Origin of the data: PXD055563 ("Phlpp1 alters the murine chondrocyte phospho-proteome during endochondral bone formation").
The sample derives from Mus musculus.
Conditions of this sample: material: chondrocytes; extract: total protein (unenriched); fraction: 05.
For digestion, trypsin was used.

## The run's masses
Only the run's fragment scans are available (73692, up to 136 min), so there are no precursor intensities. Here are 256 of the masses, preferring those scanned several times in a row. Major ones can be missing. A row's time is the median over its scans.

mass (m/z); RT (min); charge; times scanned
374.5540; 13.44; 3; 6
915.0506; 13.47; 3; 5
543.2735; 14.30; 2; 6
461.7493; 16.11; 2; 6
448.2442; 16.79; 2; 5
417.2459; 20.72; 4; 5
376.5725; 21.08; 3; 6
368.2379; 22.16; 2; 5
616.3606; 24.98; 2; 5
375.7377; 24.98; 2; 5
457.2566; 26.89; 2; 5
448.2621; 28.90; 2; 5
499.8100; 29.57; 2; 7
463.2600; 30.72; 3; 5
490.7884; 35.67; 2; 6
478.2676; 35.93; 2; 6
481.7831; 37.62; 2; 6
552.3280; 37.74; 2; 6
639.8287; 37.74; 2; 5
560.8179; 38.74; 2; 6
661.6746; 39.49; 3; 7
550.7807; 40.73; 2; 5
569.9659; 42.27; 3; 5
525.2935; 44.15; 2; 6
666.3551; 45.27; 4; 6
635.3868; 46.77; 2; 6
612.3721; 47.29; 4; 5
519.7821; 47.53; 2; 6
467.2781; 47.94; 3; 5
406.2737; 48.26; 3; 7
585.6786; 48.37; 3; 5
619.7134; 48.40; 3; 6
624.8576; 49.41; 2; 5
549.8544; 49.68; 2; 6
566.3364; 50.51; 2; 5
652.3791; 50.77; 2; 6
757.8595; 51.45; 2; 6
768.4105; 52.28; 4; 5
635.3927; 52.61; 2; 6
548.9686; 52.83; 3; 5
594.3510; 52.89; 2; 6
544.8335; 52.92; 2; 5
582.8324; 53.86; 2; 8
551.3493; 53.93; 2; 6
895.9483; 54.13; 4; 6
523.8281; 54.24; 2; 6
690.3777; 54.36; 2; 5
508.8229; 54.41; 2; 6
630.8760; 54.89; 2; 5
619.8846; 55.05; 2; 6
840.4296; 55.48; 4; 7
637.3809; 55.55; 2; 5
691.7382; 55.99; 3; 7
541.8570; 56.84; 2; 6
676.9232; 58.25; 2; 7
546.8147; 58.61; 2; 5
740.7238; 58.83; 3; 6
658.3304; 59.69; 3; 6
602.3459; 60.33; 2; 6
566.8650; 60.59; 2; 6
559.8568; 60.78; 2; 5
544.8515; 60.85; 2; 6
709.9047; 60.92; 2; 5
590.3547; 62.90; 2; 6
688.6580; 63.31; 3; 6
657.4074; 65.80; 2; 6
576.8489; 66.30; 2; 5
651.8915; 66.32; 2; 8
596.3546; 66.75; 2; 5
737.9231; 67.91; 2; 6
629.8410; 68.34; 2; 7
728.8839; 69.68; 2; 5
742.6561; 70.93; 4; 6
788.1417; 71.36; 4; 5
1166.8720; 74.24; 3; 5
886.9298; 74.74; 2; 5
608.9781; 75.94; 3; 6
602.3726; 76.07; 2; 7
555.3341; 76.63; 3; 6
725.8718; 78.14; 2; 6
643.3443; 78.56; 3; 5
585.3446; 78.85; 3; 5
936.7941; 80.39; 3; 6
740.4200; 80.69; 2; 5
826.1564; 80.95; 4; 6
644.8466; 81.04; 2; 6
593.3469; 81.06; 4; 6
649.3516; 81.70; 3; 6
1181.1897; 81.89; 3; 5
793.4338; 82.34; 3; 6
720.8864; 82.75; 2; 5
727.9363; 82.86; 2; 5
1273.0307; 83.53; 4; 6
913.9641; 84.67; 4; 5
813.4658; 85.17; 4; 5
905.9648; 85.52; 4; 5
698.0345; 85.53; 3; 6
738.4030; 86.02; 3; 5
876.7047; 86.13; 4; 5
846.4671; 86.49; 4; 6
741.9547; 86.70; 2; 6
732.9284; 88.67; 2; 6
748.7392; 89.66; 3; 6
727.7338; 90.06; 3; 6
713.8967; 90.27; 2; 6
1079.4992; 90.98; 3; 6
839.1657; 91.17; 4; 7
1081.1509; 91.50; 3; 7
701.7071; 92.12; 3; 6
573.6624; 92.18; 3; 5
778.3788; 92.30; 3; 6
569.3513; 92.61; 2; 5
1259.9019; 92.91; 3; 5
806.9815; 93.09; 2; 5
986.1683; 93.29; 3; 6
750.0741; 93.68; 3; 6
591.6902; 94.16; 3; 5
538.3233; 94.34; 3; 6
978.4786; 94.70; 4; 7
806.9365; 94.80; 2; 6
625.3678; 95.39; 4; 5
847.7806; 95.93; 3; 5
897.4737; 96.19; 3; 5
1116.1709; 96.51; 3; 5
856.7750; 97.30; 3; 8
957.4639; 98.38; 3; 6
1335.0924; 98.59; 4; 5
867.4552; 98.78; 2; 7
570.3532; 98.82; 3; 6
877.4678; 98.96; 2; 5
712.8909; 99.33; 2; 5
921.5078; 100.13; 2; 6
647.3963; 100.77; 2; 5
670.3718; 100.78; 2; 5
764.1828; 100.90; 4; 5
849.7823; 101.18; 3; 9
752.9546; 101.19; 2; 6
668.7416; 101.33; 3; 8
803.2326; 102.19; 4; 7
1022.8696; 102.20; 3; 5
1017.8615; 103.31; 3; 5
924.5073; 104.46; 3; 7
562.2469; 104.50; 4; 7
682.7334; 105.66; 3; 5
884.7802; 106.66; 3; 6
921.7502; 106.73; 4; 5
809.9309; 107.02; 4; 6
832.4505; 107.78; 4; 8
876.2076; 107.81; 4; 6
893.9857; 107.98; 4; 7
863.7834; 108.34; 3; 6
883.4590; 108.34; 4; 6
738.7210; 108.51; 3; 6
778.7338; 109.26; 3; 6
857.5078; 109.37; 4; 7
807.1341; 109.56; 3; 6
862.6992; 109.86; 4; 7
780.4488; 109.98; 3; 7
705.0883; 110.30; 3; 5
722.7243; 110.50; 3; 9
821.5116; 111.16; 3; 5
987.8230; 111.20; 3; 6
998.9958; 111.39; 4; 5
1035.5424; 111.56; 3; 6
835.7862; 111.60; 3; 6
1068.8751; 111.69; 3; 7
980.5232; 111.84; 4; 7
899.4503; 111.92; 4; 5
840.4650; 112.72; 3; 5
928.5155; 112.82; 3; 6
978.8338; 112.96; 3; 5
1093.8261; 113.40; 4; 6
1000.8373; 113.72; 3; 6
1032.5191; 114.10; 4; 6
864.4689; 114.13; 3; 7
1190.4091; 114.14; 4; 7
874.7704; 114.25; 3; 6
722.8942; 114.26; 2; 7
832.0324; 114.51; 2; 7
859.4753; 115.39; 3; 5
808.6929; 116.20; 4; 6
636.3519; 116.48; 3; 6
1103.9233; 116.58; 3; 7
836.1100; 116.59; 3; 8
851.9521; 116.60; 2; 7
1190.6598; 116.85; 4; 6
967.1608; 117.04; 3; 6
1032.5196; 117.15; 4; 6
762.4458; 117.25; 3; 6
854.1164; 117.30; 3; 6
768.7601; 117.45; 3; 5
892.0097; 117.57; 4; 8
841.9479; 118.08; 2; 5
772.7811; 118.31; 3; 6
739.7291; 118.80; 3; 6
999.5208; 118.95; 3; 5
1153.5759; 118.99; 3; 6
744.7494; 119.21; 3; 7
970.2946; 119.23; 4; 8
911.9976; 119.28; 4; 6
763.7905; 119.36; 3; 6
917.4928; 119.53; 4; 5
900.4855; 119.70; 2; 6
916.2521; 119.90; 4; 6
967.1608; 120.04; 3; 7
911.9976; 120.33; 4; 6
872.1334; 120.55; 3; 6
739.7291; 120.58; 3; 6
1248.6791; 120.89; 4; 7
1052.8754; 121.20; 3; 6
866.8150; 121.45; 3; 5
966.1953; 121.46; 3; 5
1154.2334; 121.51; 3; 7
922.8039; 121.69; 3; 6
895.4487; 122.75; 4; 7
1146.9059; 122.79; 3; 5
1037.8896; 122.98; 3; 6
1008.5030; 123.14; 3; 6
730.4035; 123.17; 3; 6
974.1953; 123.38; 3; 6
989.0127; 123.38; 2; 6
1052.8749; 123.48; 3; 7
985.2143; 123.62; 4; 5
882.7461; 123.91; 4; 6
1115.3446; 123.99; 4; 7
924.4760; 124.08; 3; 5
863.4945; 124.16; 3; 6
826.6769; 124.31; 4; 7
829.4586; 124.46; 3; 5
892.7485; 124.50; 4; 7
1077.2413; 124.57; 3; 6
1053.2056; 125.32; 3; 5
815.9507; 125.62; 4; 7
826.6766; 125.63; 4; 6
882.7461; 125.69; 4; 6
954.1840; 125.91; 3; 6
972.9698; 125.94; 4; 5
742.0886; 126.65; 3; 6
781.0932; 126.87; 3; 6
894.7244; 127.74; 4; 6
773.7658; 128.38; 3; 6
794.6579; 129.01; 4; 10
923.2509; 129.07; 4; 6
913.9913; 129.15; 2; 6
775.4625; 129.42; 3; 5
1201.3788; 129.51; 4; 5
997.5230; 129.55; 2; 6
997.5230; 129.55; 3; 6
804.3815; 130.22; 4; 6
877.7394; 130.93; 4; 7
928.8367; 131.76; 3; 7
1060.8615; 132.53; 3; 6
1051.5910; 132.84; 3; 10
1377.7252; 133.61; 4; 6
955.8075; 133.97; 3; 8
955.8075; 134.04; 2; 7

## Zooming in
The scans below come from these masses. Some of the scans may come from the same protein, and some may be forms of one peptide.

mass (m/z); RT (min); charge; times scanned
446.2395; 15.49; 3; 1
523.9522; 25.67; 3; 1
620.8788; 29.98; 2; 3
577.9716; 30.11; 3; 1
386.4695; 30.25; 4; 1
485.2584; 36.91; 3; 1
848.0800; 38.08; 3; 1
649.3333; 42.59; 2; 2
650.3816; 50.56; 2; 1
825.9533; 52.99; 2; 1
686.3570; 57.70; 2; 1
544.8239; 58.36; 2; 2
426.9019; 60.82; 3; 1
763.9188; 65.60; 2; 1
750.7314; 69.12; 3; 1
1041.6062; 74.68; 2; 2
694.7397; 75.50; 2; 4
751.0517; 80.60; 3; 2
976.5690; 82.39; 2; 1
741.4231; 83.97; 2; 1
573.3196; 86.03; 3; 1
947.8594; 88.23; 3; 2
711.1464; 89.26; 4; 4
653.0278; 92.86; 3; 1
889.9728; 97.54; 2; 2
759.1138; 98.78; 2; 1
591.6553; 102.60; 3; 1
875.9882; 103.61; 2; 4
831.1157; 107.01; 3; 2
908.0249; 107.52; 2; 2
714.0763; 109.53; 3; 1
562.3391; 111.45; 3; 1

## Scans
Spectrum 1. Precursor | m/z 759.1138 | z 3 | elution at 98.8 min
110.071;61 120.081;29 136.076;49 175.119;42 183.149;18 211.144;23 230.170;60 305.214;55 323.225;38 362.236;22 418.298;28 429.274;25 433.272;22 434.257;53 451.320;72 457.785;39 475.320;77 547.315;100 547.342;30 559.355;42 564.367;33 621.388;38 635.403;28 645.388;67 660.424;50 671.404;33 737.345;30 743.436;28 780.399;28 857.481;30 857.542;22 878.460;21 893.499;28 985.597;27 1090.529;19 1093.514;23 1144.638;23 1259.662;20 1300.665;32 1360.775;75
Top hit: [TMTpro]-GIP[Oxidation]GIVGAVGQIGNTGP[Oxidation]K[TMTpro]
Match probability: 75%
Source protein: Collagen alpha-2(IX) chain (Col9a2, Q07643), if the peptide is right
Peak annotations: tag ion = 305.214; b1 = 362.236; y1 = 451.320; b2 = 475.320; y2-NH3 = 547.342; y2 = 564.367; y3 = 621.388; b4 = 645.388; b6 = 857.542; y6 = 893.499; b8 = 985.597

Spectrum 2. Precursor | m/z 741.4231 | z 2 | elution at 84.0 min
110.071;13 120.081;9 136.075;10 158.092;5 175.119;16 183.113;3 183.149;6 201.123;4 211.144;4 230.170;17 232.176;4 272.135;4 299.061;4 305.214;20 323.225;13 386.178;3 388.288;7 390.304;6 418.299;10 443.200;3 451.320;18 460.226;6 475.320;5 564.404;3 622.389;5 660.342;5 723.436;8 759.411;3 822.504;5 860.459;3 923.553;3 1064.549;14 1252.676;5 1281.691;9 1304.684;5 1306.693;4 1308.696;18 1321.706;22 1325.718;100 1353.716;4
Top hit: [TMTpro]-LGFTVTVGNNR
Match probability: 99%
Source protein: Tripeptidyl-peptidase 2 (Tpp2, Q64514)
Peak annotations: immonium F = 120.081; y1-NH3 = 158.092; y1 = 175.119; y2-NH3 = 272.135; tag ion = 305.214; y3-NH3 = 386.178; a1 = 390.304; b1 = 418.299; y4-NH3 = 443.200; y4 = 460.226; b2 = 475.320; b3 = 622.389; y6 = 660.342; b4 = 723.436; y7 = 759.411; b5 = 822.504; y8 = 860.459; b6 = 923.553; y10 = 1064.549

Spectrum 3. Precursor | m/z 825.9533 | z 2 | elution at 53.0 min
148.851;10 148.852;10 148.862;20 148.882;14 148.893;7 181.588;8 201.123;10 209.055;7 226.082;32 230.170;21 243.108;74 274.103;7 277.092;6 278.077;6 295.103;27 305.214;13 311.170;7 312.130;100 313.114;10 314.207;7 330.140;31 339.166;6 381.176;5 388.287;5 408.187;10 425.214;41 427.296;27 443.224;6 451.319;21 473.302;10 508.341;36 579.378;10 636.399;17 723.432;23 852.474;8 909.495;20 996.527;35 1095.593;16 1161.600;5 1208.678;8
Top hit: NQSIIVSGESGAGK[TMTpro]
Match probability: 99%
Source protein: Unconventional myosin-Va (Myo5a, Q99104) (or a close relative)
Peak annotations: SI internal = 201.123; b2-NH3 = 226.082; b2 = 243.108; SGE internal = 274.103; tag ion = 305.214; b3-H2O = 312.130; b3-NH3 = 313.114; SII internal = 314.207; b3 = 330.140; b4-H2O = 425.214; b4 = 443.224; y1 = 451.319; y2 = 508.341; y3 = 579.378; y4 = 636.399; y5 = 723.432; y6 = 852.474; y7 = 909.495; y8 = 996.527; y9 = 1095.593; y10 = 1208.678

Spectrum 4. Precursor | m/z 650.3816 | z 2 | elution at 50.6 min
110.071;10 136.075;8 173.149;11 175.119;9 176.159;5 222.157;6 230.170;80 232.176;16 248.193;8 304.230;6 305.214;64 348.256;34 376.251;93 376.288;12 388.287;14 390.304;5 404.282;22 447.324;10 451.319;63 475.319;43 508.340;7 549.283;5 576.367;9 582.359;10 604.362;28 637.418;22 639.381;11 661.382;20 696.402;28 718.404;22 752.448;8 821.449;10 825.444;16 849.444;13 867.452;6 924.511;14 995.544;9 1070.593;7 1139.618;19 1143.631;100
Top hit: [TMTpro]-AVEGGMK[TMTpro]
Match probability: 99%
Source protein: CD63 antigen (Cd63, P41731)
Peak annotations: tag ion = 305.214; a1 = 348.256; b1 = 376.251; a2 = 447.324; y1 = 451.319; b2 = 475.319; a3 = 576.367; y2 = 582.359; b3 = 604.362; y3 = 639.381; b4 = 661.382; y4 = 696.402; b5 = 718.404; a6 = 821.449; y5 = 825.444; b6 = 849.444; y6 = 924.511

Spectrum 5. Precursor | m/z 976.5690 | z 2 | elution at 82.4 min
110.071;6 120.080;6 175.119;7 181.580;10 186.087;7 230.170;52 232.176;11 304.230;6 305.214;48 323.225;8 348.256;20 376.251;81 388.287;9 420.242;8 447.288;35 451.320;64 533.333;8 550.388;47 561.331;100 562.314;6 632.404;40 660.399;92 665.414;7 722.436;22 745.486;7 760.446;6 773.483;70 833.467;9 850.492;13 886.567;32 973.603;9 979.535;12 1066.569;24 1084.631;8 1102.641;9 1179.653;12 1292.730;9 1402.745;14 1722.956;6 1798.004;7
Top hit: [TMTpro]-AANVLLSEQGDVK[TMTpro]
Match probability: 99%
Source protein: Serine/threonine-protein kinase 26 (Stk26, Q99JT2) (or a close relative)
Peak annotations: AN internal = 186.087; tag ion = 305.214; a1 = 348.256; b1 = 376.251; b2 = 447.288; y1 = 451.320; a3 = 533.333; y2 = 550.388; b3 = 561.331; a4 = 632.404; b4 = 660.399; y3 = 665.414; y4 = 722.436; a5 = 745.486; b5 = 773.483; y5-NH3 = 833.467; y5 = 850.492; b6 = 886.567; b7 = 973.603; y6 = 979.535; y7 = 1066.569; b8-H2O = 1084.631; b8 = 1102.641; y8 = 1179.653; y9 = 1292.730; b11 = 1402.745

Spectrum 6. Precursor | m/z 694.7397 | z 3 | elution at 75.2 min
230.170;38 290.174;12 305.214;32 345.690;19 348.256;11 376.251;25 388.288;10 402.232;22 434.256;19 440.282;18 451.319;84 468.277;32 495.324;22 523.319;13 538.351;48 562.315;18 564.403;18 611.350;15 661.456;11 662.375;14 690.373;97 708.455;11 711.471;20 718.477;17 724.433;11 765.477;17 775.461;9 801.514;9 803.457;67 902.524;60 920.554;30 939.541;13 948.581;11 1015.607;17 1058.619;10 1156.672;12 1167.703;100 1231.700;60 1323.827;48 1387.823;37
Top hit: [TMTpro]-EQQIVIQSSGGLSK[TMTpro]
Match probability: 99%
Source protein: Stress-70 protein, mitochondrial (Hspa9, P38647)
Peak annotations: tag ion = 305.214; b1 = 434.256; y1 = 451.319; y2 = 538.351; b2 = 562.315; a3 = 662.375; b3 = 690.373; y4 = 708.455; y5 = 765.477; a4 = 775.461; b4 = 803.457; b5 = 902.524; y7 = 939.541; b6 = 1015.607

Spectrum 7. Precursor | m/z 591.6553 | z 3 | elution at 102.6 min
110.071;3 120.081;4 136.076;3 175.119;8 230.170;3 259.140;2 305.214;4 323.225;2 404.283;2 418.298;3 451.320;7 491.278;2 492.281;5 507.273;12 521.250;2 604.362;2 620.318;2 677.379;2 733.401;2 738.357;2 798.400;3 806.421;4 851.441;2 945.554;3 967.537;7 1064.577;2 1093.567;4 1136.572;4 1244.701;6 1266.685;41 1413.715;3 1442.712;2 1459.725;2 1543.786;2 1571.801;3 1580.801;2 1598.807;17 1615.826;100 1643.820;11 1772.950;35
Top hit: [TMTpro]-SDIGEVILVGGMTR, carrying a sodium ion in place of a proton (+21.982 Da) at an undetermined site
Match probability: 90%
Source protein: Stress-70 protein, mitochondrial (Hspa9, P38647)
Peak annotations: y1 = 175.119; y2-NH3 = 259.140; tag ion = 305.214; b2 = 507.273; y5 = 521.250; y6 = 620.318; b4 = 677.379; y7 = 733.401; y9 = 945.554; y11-NH3 = 1136.572; y12 = 1266.685; prec = 1772.950

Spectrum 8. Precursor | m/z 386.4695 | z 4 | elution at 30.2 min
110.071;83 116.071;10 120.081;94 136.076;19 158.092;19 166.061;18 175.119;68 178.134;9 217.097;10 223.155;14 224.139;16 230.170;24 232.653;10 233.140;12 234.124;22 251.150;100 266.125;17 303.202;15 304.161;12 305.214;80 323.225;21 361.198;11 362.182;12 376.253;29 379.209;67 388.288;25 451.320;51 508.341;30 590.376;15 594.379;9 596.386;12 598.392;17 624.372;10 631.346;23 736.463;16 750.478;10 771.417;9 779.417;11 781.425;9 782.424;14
Top hit: LHQLDAEK[TMTpro]ER
Match probability: 99%
Source protein: Tripeptidyl-peptidase 2 (Tpp2, Q64514)
Peak annotations: immonium H = 110.071; y1-NH3 = 158.092; y1 = 175.119; a2 = 223.155; b2-H2O = 233.140; b2 = 251.150; y2 = 304.161; tag ion = 305.214; b3-H2O = 361.198; b3-NH3 = 362.182; b3 = 379.209; y3 = 736.463

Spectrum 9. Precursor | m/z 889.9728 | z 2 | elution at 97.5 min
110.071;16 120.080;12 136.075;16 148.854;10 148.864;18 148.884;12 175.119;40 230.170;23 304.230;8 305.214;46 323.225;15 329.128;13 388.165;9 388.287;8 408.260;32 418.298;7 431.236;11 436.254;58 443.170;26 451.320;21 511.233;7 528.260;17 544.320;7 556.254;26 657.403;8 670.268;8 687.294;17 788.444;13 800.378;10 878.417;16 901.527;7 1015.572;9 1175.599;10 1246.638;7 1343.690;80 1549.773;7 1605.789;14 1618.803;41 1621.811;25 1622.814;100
Top hit: [TMTpro]-MPAC[Carbamidomethyl]NIMLLGAQR
Match probability: 99%
Source protein: U4/U6 small nuclear ribonucleoprotein Prp31 (Prpf31, Q8CCF0)
Peak annotations: y1 = 175.119; tag ion = 305.214; PAC[Carbamidomethyl] internal = 329.128; C[Carbamidomethyl]NI internal = 388.165; a1 = 408.260; y4 = 431.236; b1 = 436.254; PAC[Carbamidomethyl]N internal = 443.170; y5 = 544.320; PAC[Carbamidomethyl]NI internal = 556.254; y6 = 657.403; PAC[Carbamidomethyl]NIM internal = 687.294; y7 = 788.444; b5 = 878.417; y8 = 901.527; y9 = 1015.572; y10 = 1175.599; y11 = 1246.638; y12 = 1343.690

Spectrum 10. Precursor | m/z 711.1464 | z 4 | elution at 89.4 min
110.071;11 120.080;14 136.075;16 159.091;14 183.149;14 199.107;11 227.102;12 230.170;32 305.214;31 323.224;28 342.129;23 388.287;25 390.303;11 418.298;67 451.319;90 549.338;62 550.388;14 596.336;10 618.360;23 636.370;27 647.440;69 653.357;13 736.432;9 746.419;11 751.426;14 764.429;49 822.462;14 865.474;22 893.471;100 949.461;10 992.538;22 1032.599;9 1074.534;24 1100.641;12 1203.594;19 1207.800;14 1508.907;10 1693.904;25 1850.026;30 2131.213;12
Top hit: [TMTpro]-LMSQEVPEDWDK[TMTpro]QPVK[TMTpro]
Match probability: 99%
Source protein: Protein disulfide-isomerase (P4hb, P09103)
Peak annotations: immonium W = 159.091; PE-CO internal = 199.107; PE internal = 227.102; tag ion = 305.214; PED internal = 342.129; a1 = 390.303; b1 = 418.298; y1 = 451.319; b2 = 549.338; y2 = 550.388; b3-H2O = 618.360; b3 = 636.370; y3 = 647.440; a4 = 736.432; b4-H2O = 746.419; b4 = 764.429; a5 = 865.474; b5 = 893.471; b6 = 992.538; y5 = 1207.800; y7 = 1508.907; y10 = 1850.026

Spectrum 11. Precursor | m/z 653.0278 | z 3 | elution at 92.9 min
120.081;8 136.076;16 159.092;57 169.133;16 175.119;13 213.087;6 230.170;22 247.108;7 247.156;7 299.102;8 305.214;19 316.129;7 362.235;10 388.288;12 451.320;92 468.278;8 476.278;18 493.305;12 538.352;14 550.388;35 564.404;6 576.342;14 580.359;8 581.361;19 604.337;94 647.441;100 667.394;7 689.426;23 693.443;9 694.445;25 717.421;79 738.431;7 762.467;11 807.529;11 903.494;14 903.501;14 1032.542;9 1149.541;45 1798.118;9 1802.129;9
Top hit: [TMTpro]-GNQLWEYDPVK[TMTpro]
Match probability: 99%
Source protein: Polypeptide N-acetylgalactosaminyltransferase 1 (Galnt1, O08912)
Peak annotations: immonium Y = 136.076; immonium W = 159.092; DP internal = 213.087; tag ion = 305.214; WE internal = 316.129; b1 = 362.235; y1 = 451.320; b2 = 476.278; y2 = 550.388; a3 = 576.342; b3 = 604.337; y3 = 647.441; a4 = 689.426; b4 = 717.421; y4 = 762.467; b5 = 903.501; b6 = 1032.542
Further peaks fit a co-eluting peptide: [TMTpro]-YLILNATQAESK[TMTpro], 3+, precursor 653.72. Ions: y2 = 538.352; b2 = 581.361; y3 = 667.394; b3 = 694.445; y4 = 738.431; b4 = 807.529

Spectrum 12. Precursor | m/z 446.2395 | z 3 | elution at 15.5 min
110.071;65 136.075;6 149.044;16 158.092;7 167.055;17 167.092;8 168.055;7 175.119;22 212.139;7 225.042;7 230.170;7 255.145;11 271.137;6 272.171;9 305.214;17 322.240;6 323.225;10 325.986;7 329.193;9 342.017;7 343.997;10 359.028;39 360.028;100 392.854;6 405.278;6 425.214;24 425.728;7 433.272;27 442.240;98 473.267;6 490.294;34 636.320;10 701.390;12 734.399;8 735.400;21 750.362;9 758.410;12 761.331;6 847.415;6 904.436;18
Top hit: [TMTpro]-QGPNGHP[Oxidation]GPR
Match probability: 90%
Source protein: Collagen alpha-2(IX) chain (Col9a2, Q07643)
Peak annotations: immonium H = 110.071; y1-NH3 = 158.092; y1 = 175.119; y2-NH3 = 255.145; y2 = 272.171; tag ion = 305.214; y3 = 329.193; a1 = 405.278; y4-NH3 = 425.214; b1 = 433.272; y4 = 442.240; b2-NH3 = 473.267; b2 = 490.294; y6 = 636.320; b4 = 701.390; y7 = 750.362; b5 = 758.410; y8 = 847.415; y9 = 904.436

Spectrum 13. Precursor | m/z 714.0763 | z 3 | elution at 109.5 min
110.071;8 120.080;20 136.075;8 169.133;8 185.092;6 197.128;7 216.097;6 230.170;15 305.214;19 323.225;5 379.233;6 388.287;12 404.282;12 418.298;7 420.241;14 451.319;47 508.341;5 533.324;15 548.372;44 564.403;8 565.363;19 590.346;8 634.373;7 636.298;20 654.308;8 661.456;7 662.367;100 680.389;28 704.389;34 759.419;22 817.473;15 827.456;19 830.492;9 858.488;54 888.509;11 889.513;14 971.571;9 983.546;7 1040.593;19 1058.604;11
Top hit: [TMTpro]-DLEPVLSVGVFN[Deamidated]NK[TMTpro]
Match probability: 95%
Source protein: Torsin-1B (Tor1b, Q9ER41)
Peak annotations: immonium F = 120.080; PV-CO internal = 169.133; PV internal = 197.128; tag ion = 305.214; b1 = 420.241; y1 = 451.319; b2 = 533.324; y2 = 565.363; a3 = 634.373; b3 = 662.367; y3 = 680.389; b4 = 759.419; y4 = 827.456; a5 = 830.492; b5 = 858.488; b6 = 971.571; y6 = 983.546; b7-H2O = 1040.593; b7 = 1058.604

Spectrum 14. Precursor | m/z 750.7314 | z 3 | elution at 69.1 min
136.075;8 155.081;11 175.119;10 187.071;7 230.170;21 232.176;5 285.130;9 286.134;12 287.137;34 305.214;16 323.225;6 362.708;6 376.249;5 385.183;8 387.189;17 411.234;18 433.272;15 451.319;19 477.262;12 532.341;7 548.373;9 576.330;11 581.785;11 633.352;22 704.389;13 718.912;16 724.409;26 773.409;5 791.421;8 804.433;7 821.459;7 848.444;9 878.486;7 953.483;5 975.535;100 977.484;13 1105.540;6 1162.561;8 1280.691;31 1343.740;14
Top hit: [TMTpro]-GDVGASGEQGIPGPPGPQGIR
Match probability: 99%
Source protein: Collagen alpha-2(IX) chain (Col9a2, Q07643)
Peak annotations: PG internal = 155.081; y1 = 175.119; GE internal = 187.071; tag ion = 305.214; y7++ = 362.708; y8++ = 411.234; b2 = 477.262; b3 = 576.330; b4 = 633.352; b5 = 704.389; y7 = 724.409; b6-H2O = 773.409; b6 = 791.421; y8-NH3 = 804.433; y8 = 821.459; b7 = 848.444; y9 = 878.486; y10 = 975.535; b8 = 977.484; b9 = 1105.540; b10 = 1162.561

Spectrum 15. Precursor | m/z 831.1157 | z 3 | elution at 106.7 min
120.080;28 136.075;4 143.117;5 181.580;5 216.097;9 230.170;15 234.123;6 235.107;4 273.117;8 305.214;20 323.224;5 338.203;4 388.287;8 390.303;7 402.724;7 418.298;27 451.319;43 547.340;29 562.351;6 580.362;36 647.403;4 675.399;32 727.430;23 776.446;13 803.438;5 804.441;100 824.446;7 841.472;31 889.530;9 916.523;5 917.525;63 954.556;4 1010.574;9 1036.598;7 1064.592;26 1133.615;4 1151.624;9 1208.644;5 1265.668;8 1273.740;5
Top hit: [TMTpro]-LEQELFSGGNTGINFEK[TMTpro]
Match probability: 99%
Source protein: ATP-dependent RNA helicase DDX3X (Ddx3x, Q62167) (or a close relative)
Peak annotations: immonium F = 120.080; NT internal = 216.097; FS internal = 235.107; GNT internal = 273.117; tag ion = 305.214; a1 = 390.303; b1 = 418.298; y1 = 451.319; b2 = 547.340; y2-H2O = 562.351; y2 = 580.362; a3 = 647.403; b3 = 675.399; y3 = 727.430; a4 = 776.446; b4 = 804.441; y4-NH3 = 824.446; y4 = 841.472; a5 = 889.530; b5 = 917.525; y5 = 954.556; a6 = 1036.598; b6 = 1064.592; b7-H2O = 1133.615; b7 = 1151.624; b8 = 1208.644; b9 = 1265.668

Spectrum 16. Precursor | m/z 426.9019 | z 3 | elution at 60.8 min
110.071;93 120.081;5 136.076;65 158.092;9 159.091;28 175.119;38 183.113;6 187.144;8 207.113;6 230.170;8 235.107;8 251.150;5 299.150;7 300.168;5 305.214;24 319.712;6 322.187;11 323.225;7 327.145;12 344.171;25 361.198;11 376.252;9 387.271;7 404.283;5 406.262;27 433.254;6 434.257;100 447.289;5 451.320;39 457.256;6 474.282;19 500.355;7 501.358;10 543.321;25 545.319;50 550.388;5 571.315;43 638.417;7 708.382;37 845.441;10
Top hit: [TMTpro]-EHYALWR
Match probability: 99%
Source protein: Alpha-1,3-mannosyl-glycoprotein 2-beta-N-acetylglucosaminyltransferase (Mgat1, P27808)
Peak annotations: immonium H = 110.071; immonium Y = 136.076; y1-NH3 = 158.092; immonium W = 159.091; y1 = 175.119; YA-CO internal = 207.113; YA internal = 235.107; LW internal = 300.168; tag ion = 305.214; y2-NH3 = 344.171; y2 = 361.198; a1 = 406.262; b1 = 434.257; y3-NH3 = 457.256; y3 = 474.282; a2 = 543.321; y4 = 545.319; b2 = 571.315; y5 = 708.382; y6 = 845.441

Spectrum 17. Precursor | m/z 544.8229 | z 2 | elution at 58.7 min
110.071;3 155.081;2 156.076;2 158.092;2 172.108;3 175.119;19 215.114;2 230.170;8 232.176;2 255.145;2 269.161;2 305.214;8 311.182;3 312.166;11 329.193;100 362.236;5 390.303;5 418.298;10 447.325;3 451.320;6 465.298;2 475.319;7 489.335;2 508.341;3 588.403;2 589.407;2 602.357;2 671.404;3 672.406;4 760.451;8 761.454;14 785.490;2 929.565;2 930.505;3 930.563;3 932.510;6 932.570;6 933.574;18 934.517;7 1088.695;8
Top hit: [TMTpro]-GILGDPGR
Match probability: 95%
Source protein: Collagen alpha-2(IX) chain (Col9a2, Q07643)
Peak annotations: PG internal = 155.081; y1-NH3 = 158.092; y1 = 175.119; y2-NH3 = 215.114; tag ion = 305.214; y3-H2O = 311.182; y3-NH3 = 312.166; y3 = 329.193; b1 = 362.236; a2 = 447.325; b2 = 475.319; b3 = 588.403; b5 = 760.451

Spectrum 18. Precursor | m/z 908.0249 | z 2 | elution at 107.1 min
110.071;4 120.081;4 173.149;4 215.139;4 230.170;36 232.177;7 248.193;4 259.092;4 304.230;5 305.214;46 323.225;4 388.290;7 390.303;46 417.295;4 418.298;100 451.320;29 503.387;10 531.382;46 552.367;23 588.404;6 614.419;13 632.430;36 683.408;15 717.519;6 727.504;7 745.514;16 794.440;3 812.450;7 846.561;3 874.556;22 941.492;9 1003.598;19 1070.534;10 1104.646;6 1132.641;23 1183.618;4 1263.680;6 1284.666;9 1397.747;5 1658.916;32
Top hit: [TMTpro]-LITLEEEMTK[TMTpro]
Match probability: 99%
Source protein: Protein disulfide-isomerase (P4hb, P09103)
Peak annotations: IT internal = 215.139; EE internal = 259.092; tag ion = 305.214; a1 = 390.303; b1 = 418.298; y1 = 451.320; a2 = 503.387; b2 = 531.382; y2 = 552.367; b3-H2O = 614.419; b3 = 632.430; y3 = 683.408; a4 = 717.519; b4-H2O = 727.504; b4 = 745.514; y4-H2O = 794.440; y4 = 812.450; a5 = 846.561; b5 = 874.556; y5 = 941.492; b6 = 1003.598; y6 = 1070.534; a7 = 1104.646; b7 = 1132.641; y7 = 1183.618; b8 = 1263.680; y8 = 1284.666; y9 = 1397.747

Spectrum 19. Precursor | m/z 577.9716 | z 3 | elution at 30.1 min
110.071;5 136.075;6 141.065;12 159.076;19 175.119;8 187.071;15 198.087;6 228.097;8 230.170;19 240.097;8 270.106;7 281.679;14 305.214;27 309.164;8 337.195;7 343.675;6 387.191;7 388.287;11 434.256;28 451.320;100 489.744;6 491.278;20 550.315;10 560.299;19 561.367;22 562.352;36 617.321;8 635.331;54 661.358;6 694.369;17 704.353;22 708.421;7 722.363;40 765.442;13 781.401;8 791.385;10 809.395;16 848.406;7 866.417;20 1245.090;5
Top hit: [TMTpro]-EGSGSSGTGEQK[TMTpro]
Match probability: 99%
Source protein: Stress-70 protein, mitochondrial (Hspa9, P38647)
Peak annotations: GT-H2O internal = 141.065; GT internal = 159.076; GE internal = 187.071; y2-NH3++ = 281.679; tag ion = 305.214; b1 = 434.256; y1 = 451.320; b2 = 491.278; a3 = 550.315; b3-H2O = 560.299; y2-H2O = 561.367; y2-NH3 = 562.352; b4-H2O = 617.321; b4 = 635.331; a5 = 694.369; b5-H2O = 704.353; y3 = 708.421; b5 = 722.363; y4 = 765.442; a6 = 781.401; b6-H2O = 791.385; b6 = 809.395; b7-H2O = 848.406; b7 = 866.417

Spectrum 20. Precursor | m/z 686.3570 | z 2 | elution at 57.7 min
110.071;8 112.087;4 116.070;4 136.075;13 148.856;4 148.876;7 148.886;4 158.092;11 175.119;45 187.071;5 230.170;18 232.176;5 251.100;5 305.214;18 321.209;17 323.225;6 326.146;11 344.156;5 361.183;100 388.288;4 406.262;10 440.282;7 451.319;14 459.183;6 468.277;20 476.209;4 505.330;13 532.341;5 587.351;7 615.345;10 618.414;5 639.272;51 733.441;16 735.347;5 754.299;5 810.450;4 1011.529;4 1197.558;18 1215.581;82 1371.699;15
Top hit: [TMTpro]-TVIDYN[Deamidated]GER
Match probability: 99%
Source protein: Protein disulfide-isomerase (P4hb, P09103)
Peak annotations: immonium R-NH3 = 112.087; immonium Y = 136.075; y1-NH3 = 158.092; y1 = 175.119; GE internal = 187.071; tag ion = 305.214; y3-NH3 = 344.156; y3 = 361.183; b1 = 406.262; y4-NH3 = 459.183; y4 = 476.209; b2 = 505.330; b3 = 618.414; y5 = 639.272; b4 = 733.441; y6 = 754.299; b6 = 1011.529; prec = 1371.699

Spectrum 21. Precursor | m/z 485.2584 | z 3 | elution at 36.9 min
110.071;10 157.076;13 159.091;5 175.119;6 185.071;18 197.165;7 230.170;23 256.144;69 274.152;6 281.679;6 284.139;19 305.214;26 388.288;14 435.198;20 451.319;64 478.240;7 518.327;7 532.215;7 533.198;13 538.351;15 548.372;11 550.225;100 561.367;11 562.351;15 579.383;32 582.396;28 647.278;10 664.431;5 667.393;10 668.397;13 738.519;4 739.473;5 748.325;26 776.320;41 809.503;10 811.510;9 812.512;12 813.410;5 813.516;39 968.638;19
Top hit: RYDDPEVQK[TMTpro]
Match probability: 99%
Source protein: Stress-70 protein, mitochondrial (Hspa9, P38647)
Peak annotations: y2-NH3++ = 281.679; tag ion = 305.214; b3 = 435.198; y1 = 451.319; b4-H2O = 532.215; b4-NH3 = 533.198; b4 = 550.225; y2-H2O = 561.367; y2-NH3 = 562.351; y2 = 579.383; b5 = 647.278; a6 = 748.325; b6 = 776.320

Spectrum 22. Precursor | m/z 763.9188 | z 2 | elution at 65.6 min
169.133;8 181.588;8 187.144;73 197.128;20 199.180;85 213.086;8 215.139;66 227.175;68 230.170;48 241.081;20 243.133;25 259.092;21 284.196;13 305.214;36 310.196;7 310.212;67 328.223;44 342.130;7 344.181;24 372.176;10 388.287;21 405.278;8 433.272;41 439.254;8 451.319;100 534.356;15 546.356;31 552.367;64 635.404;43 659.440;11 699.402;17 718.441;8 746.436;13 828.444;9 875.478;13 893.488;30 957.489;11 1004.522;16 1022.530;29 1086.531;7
Top hit: LITLEEEM[Oxidation]TK[TMTpro]
Match probability: 99%
Source protein: Protein disulfide-isomerase (P4hb, P09103)
Peak annotations: IT-CO internal = 187.144; IT-H2O internal = 197.128; a2 = 199.180; IT internal = 215.139; b2 = 227.175; EE-H2O internal = 241.081; LE internal = 243.133; EE internal = 259.092; tag ion = 305.214; b3-H2O = 310.212; b3 = 328.223; TLE internal = 344.181; LEE internal = 372.176; y1 = 451.319; y2-H2O = 534.356; y2 = 552.367; y3-CH4SO = 635.404; y5-CH4SO = 893.488; y5 = 957.489; y6-CH4SO = 1022.530; y6 = 1086.531

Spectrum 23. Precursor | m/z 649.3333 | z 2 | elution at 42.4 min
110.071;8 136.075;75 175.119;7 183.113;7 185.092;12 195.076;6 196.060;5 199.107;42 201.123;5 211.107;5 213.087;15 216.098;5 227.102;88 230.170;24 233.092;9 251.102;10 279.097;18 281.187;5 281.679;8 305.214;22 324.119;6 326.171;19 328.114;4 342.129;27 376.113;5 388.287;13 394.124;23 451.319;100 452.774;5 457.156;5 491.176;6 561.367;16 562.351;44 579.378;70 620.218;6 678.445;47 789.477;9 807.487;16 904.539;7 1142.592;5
Compared with scan 21, the neutral mass is about 156.10 Da lighter. The peaks in common include scan 21's y1 and y2. Moved by the same mass: scan 21's b3 to 279.097 (b2 here), b4 to 394.124 (b3 here), b5 to 491.176 (b4 here), b6 to 620.218 (b5 here).
Top hit: YDDPEVQK[TMTpro]
Match probability: 99%
Source protein: Stress-70 protein, mitochondrial (Hspa9, P38647)
Peak annotations: immonium Y = 136.075; DP-CO internal = 185.092; PE-CO internal = 199.107; DP internal = 213.087; PE internal = 227.102; a2 = 251.102; b2 = 279.097; tag ion = 305.214; DPE-H2O internal = 324.119; PEV internal = 326.171; DDP internal = 328.114; DPE internal = 342.129; b3-H2O = 376.113; b3 = 394.124; y1 = 451.319; y5++ = 452.774; DDPE internal = 457.156; b4 = 491.176; y2-H2O = 561.367; y2-NH3 = 562.351; y2 = 579.378; b5 = 620.218; y3 = 678.445; y4-H2O = 789.477; y4 = 807.487; y5 = 904.539

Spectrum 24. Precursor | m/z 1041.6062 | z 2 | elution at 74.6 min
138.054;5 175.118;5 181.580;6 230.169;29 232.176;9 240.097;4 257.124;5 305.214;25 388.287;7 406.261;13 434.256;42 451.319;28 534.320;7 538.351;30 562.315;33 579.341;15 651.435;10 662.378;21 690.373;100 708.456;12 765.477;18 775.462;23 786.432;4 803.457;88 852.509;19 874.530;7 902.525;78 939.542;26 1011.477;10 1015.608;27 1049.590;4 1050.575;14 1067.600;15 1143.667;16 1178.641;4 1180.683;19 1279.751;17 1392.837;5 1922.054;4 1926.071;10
Same neutral mass as scan 6, at another charge. Shared peaks include scan 6's b4, b5, b6, y1, y2, y4, y5 and y7.
Top hit: [TMTpro]-EQQIVIQSSGGLSK[TMTpro]
Match probability: 99%
Source protein: Stress-70 protein, mitochondrial (Hspa9, P38647)
Peak annotations: QQ internal = 257.124; tag ion = 305.214; a1 = 406.261; b1 = 434.256; y1 = 451.319; a2 = 534.320; y2 = 538.351; b2 = 562.315; y3 = 651.435; a3 = 662.378; b3 = 690.373; y4 = 708.456; y5 = 765.477; a4 = 775.462; b4-NH3 = 786.432; b4 = 803.457; y6 = 852.509; a5 = 874.530; b5 = 902.525; y7 = 939.542; b6 = 1015.608; y8-H2O = 1049.590; y8-NH3 = 1050.575; y8 = 1067.600; b7 = 1143.667; y9 = 1180.683; y10 = 1279.751; y11 = 1392.837

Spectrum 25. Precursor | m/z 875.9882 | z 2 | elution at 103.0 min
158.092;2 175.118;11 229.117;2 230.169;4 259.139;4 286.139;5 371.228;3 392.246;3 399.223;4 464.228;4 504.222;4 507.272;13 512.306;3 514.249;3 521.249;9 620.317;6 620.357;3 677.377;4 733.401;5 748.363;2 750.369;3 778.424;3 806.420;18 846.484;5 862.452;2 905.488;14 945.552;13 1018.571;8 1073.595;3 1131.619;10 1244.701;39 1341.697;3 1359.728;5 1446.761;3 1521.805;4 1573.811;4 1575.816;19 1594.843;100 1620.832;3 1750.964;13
Against scan 7, the neutral mass is about 21.98 Da lighter. The peaks in common include scan 7's b2, b4, y1, y5, y6, y7 and y9. Shifted by that mass: that scan's y12 to 1244.701.
Top hit: [TMTpro]-SDIGEVILVGGMTR
Match probability: 99%
Source protein: Stress-70 protein, mitochondrial (Hspa9, P38647)
Peak annotations: y1-NH3 = 158.092; y1 = 175.118; DI internal = 229.117; y2-NH3 = 259.139; DIG internal = 286.139; b1 = 392.246; IGEV internal = 399.223; y4 = 464.228; y5-NH3 = 504.222; b2 = 507.272; y5 = 521.249; y6 = 620.317; b3 = 620.357; b4 = 677.377; y7 = 733.401; a5 = 778.424; b5 = 806.420; y8 = 846.484; b6 = 905.488; y9 = 945.552; b7 = 1018.571; y11 = 1131.619; y12 = 1244.701; y13 = 1359.728; prec = 1750.964

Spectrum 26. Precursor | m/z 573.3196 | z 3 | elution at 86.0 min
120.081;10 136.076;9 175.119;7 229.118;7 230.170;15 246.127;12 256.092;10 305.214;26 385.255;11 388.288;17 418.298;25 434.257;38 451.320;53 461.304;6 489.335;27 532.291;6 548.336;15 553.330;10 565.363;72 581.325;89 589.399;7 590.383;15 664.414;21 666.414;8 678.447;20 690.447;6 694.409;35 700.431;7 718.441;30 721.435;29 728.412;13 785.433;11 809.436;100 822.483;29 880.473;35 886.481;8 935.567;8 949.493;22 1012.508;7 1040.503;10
Top hit: [TMTpro]-EFIDAC[Carbamidomethyl]LNK[TMTpro]
Match probability: 99%
Source protein: Serine/threonine-protein kinase 26 (Stk26, Q99JT2)
Peak annotations: immonium F = 120.081; ID internal = 229.118; tag ion = 305.214; b1 = 434.257; y1 = 451.320; y2-NH3 = 548.336; a2 = 553.330; y2 = 565.363; b2 = 581.325; a3 = 666.414; y3 = 678.447; b3 = 694.409; b4 = 809.436; b5 = 880.473; a6 = 1012.508; b6 = 1040.503

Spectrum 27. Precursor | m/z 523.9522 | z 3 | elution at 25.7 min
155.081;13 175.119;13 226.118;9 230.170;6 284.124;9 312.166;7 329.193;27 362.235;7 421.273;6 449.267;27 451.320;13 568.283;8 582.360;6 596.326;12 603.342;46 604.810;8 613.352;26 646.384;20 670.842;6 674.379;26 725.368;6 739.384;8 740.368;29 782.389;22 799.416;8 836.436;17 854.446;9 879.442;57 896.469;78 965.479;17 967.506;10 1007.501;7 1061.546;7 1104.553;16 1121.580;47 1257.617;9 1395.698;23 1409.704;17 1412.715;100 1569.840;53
Top hit: [TMTpro]-GSPGAPGEAGRPGR
Match probability: 99%
Source protein: Collagen alpha-2(IX) chain (Col9a2, Q07643)
Peak annotations: PG internal = 155.081; y1 = 175.119; PGA internal = 226.118; PGE internal = 284.124; y3-NH3 = 312.166; y3 = 329.193; b1 = 362.235; a2 = 421.273; b2 = 449.267; PGEAGR internal = 568.283; y6-NH3 = 596.326; b4 = 603.342; y13++ = 604.810; y6 = 613.352; a5 = 646.384; b5 = 674.379; y7-NH3 = 725.368; y8-NH3 = 782.389; y8 = 799.416; y9-NH3 = 879.442; y9 = 896.469; y10 = 967.506; y11-NH3 = 1007.501; y12-NH3 = 1104.553; y12 = 1121.580; prec = 1569.840

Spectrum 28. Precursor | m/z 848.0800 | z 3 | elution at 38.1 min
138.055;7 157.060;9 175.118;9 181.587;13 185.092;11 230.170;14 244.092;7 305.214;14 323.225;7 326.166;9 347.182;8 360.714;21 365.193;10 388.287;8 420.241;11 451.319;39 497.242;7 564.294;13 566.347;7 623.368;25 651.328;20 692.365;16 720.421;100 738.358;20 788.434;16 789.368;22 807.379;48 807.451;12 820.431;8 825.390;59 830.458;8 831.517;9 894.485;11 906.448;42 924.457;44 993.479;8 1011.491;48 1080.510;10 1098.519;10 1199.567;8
Top hit: [TMTpro]-DSGSSSVSSTTSSSSSSPGDK[TMTpro]
Match probability: 99%
Source protein: Zinc finger protein 703 (Znf703, P0CL69)
Peak annotations: SP internal = 185.092; tag ion = 305.214; y4++ = 360.714; b1 = 420.241; y1 = 451.319; b3 = 564.294; y2 = 566.347; y3 = 623.368; b4 = 651.328; y4 = 720.421; b5 = 738.358; b6-H2O = 807.379; y5 = 807.451; b6 = 825.390; y6 = 894.485; b7-H2O = 906.448; b7 = 924.457; b8-H2O = 993.479; b8 = 1011.491; b9-H2O = 1080.510; b9 = 1098.519; b10 = 1199.567

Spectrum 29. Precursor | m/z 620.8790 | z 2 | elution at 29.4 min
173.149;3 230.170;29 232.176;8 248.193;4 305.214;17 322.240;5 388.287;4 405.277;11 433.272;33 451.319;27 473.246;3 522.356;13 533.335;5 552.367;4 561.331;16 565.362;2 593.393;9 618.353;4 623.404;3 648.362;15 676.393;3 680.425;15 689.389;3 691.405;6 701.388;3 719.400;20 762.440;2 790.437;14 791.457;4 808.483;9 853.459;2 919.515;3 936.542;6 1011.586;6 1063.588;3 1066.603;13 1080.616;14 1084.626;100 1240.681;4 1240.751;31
Top hit: [TMTpro]-AGQSAAK[TMTpro]
Match probability: 99%
Source protein: Tripeptidyl-peptidase 2 (Tpp2, Q64514)
Peak annotations: tag ion = 305.214; a2 = 405.277; b2 = 433.272; y1 = 451.319; y2 = 522.356; a3 = 533.335; b3 = 561.331; y3 = 593.393; b4 = 648.362; y4 = 680.425; a5 = 691.405; b5-H2O = 701.388; b5 = 719.400; a6 = 762.440; b6 = 790.437; y5-NH3 = 791.457; y5 = 808.483; prec = 1240.751

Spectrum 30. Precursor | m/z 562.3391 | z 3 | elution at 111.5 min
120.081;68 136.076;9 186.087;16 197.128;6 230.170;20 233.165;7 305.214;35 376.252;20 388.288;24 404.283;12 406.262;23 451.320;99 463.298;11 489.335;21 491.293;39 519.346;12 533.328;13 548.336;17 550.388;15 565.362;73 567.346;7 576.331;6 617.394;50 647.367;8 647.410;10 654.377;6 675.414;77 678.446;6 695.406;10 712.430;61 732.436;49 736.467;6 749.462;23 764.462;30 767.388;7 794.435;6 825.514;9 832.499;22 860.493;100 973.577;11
Top hit: [TMTpro]-WALGQIFNK[TMTpro]
Match probability: 99%
Source protein: Alpha-1,3-mannosyl-glycoprotein 2-beta-N-acetylglucosaminyltransferase (Mgat1, P27808)
Peak annotations: immonium F = 120.081; GQ internal = 186.087; tag ion = 305.214; y1 = 451.320; a1 = 463.298; b1 = 491.293; y2-NH3 = 548.336; y2 = 565.362; b3 = 675.414; y3-NH3 = 695.406; y3 = 712.430; b4 = 732.436; y4 = 825.514; a5 = 832.499; b5 = 860.493; b6 = 973.577

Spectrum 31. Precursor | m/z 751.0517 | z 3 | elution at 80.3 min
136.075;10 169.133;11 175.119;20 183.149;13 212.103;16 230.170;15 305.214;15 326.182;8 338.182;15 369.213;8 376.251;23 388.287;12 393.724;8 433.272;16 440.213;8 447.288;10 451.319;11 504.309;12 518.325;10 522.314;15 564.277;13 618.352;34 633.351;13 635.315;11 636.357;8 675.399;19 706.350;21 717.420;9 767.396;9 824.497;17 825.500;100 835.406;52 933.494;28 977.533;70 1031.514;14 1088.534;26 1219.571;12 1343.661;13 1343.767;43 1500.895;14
Top hit: [TMTpro]-QANVSEVMGPVEAAPEYR
Match probability: 99%
Source protein: U4/U6 small nuclear ribonucleoprotein Prp31 (Prpf31, Q8CCF0)
Peak annotations: immonium Y = 136.075; y1 = 175.119; tag ion = 305.214; y2 = 338.182; b1 = 433.272; b2 = 504.309; y4 = 564.277; b3 = 618.352; y5 = 635.315; y6 = 706.350; b4 = 717.420; b6 = 933.494; y9 = 1031.514; y10 = 1088.534; y11 = 1219.571

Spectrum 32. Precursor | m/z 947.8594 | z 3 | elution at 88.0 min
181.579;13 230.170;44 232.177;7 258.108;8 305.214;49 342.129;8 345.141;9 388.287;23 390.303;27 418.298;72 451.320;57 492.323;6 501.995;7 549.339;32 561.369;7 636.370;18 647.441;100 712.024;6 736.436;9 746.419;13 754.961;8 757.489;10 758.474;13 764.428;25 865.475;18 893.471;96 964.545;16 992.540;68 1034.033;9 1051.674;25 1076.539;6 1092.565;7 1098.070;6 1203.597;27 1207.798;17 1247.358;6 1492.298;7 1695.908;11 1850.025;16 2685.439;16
The same neutral mass as scan 10, at another charge. Shared peaks include that scan's b3, b4, b5, b6, y1, y3, y5 and y10.
Top hit: [TMTpro]-LMSQEVPEDWDK[TMTpro]QPVK[TMTpro]
Match probability: 99%
Source protein: Protein disulfide-isomerase (P4hb, P09103)
Peak annotations: QE internal = 258.108; tag ion = 305.214; PED internal = 342.129; SQE internal = 345.141; a1 = 390.303; b1 = 418.298; y1 = 451.320; b2 = 549.339; K[TMTpro]Q internal = 561.369; b3 = 636.370; y3 = 647.441; a4 = 736.436; b4-H2O = 746.419; y7++ = 754.961; y4-H2O = 757.489; y4-NH3 = 758.474; b4 = 764.428; a5 = 865.475; b5 = 893.471; a6 = 964.545; b6 = 992.540; b12++ = 1034.033; b13++ = 1098.070; y5 = 1207.798; y10 = 1850.025

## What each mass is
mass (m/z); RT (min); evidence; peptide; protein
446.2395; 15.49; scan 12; [TMTpro]-QGPNGHP[Oxidation]GPR; Col9a2
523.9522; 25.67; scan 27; [TMTpro]-GSPGAPGEAGRPGR; Col9a2
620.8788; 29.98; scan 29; [TMTpro]-AGQSAAK[TMTpro]; Tpp2
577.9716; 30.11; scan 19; [TMTpro]-EGSGSSGTGEQK[TMTpro]; Hspa9
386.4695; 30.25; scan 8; LHQLDAEK[TMTpro]ER; Tpp2
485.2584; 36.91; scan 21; RYDDPEVQK[TMTpro]; Hspa9
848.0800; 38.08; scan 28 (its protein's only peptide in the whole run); [TMTpro]-DSGSSSVSSTTSSSSSSPGDK[TMTpro]; Znf703 (rests on one peptide)
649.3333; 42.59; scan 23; YDDPEVQK[TMTpro]; Hspa9
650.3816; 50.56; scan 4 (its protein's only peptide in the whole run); [TMTpro]-AVEGGMK[TMTpro]; Cd63 (rests on one peptide)
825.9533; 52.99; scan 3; NQSIIVSGESGAGK[TMTpro]; Myo5a (or a close relative)
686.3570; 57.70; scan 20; [TMTpro]-TVIDYN[Deamidated]GER; P4hb
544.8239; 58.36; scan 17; [TMTpro]-GILGDPGR; Col9a2
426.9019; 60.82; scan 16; [TMTpro]-EHYALWR; Mgat1
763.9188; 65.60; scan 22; LITLEEEM[Oxidation]TK[TMTpro]; P4hb
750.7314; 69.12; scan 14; [TMTpro]-GDVGASGEQGIPGPPGPQGIR; Col9a2
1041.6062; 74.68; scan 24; [TMTpro]-EQQIVIQSSGGLSK[TMTpro]; Hspa9
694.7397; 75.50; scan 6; [TMTpro]-EQQIVIQSSGGLSK[TMTpro]; Hspa9
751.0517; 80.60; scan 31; [TMTpro]-QANVSEVMGPVEAAPEYR; Prpf31
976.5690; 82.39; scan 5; [TMTpro]-AANVLLSEQGDVK[TMTpro]; Stk26 (or a close relative)
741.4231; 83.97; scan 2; [TMTpro]-LGFTVTVGNNR; Tpp2
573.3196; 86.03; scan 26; [TMTpro]-EFIDAC[Carbamidomethyl]LNK[TMTpro]; Stk26
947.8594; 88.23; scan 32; [TMTpro]-LMSQEVPEDWDK[TMTpro]QPVK[TMTpro]; P4hb
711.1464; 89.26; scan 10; [TMTpro]-LMSQEVPEDWDK[TMTpro]QPVK[TMTpro]; P4hb
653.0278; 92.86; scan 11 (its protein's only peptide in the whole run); [TMTpro]-GNQLWEYDPVK[TMTpro]; Galnt1 (rests on one peptide)
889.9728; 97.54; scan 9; [TMTpro]-MPAC[Carbamidomethyl]NIMLLGAQR; Prpf31
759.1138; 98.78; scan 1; [TMTpro]-GIP[Oxidation]GIVGAVGQIGNTGP[Oxidation]K[TMTpro] (uncertain); Col9a2, if the peptide is right
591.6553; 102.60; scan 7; [TMTpro]-SDIGEVILVGGMTR, carrying a sodium ion in place of a proton (+21.982 Da) at an undetermined site; Hspa9
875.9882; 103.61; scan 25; [TMTpro]-SDIGEVILVGGMTR; Hspa9
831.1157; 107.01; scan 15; [TMTpro]-LEQELFSGGNTGINFEK[TMTpro]; Ddx3x (or a close relative)
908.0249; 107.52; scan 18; [TMTpro]-LITLEEEMTK[TMTpro]; P4hb
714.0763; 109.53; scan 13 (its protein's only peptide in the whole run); [TMTpro]-DLEPVLSVGVFN[Deamidated]NK[TMTpro]; Tor1b (rests on one peptide)
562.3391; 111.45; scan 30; [TMTpro]-WALGQIFNK[TMTpro]; Mgat1

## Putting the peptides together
- Scans 2, 8 and 29: 3 peptides of Tripeptidyl-peptidase 2 (Tpp2, Q64514). These scans cover residues 521-531, 984-990 and 1073-1082 of its 1262 residues.
- Scans 5 and 26: 2 peptides of Serine/threonine-protein kinase 26 (Stk26, Q99JT2). These scans cover residues 147-159 and 249-257 of its 416 residues. 1 of the peptides could also come from a close relative.
- Scans 6, 7, 19, 21, 23, 24 and 25: 5 peptides of Stress-70 protein, mitochondrial (Hspa9, P38647). These scans cover residues 127-135, 378-391, 542-555 and 660-671 of its 679 residues.
- Scans 9 and 31: 2 peptides of U4/U6 small nuclear ribonucleoprotein Prp31 (Prpf31, Q8CCF0). These scans cover residues 74-91 and 244-256 of its 499 residues.
- Scans 10, 18, 20, 22 and 32: 3 peptides of Protein disulfide-isomerase (P4hb, P09103). These scans cover residues 319-328, 357-372 and 455-463 of its 509 residues.
- Scans 12, 14, 17 and 27: 4 peptides of Collagen alpha-2(IX) chain (Col9a2, Q07643). These scans cover residues 198-205, 213-233, 569-578 and 640-653 of its 688 residues. Scan 1 may belong here too.
- Scans 16 and 30: 2 peptides of Alpha-1,3-mannosyl-glycoprotein 2-beta-N-acetylglucosaminyltransferase (Mgat1, P27808). These scans cover residues 77-83 and 193-201 of its 447 residues.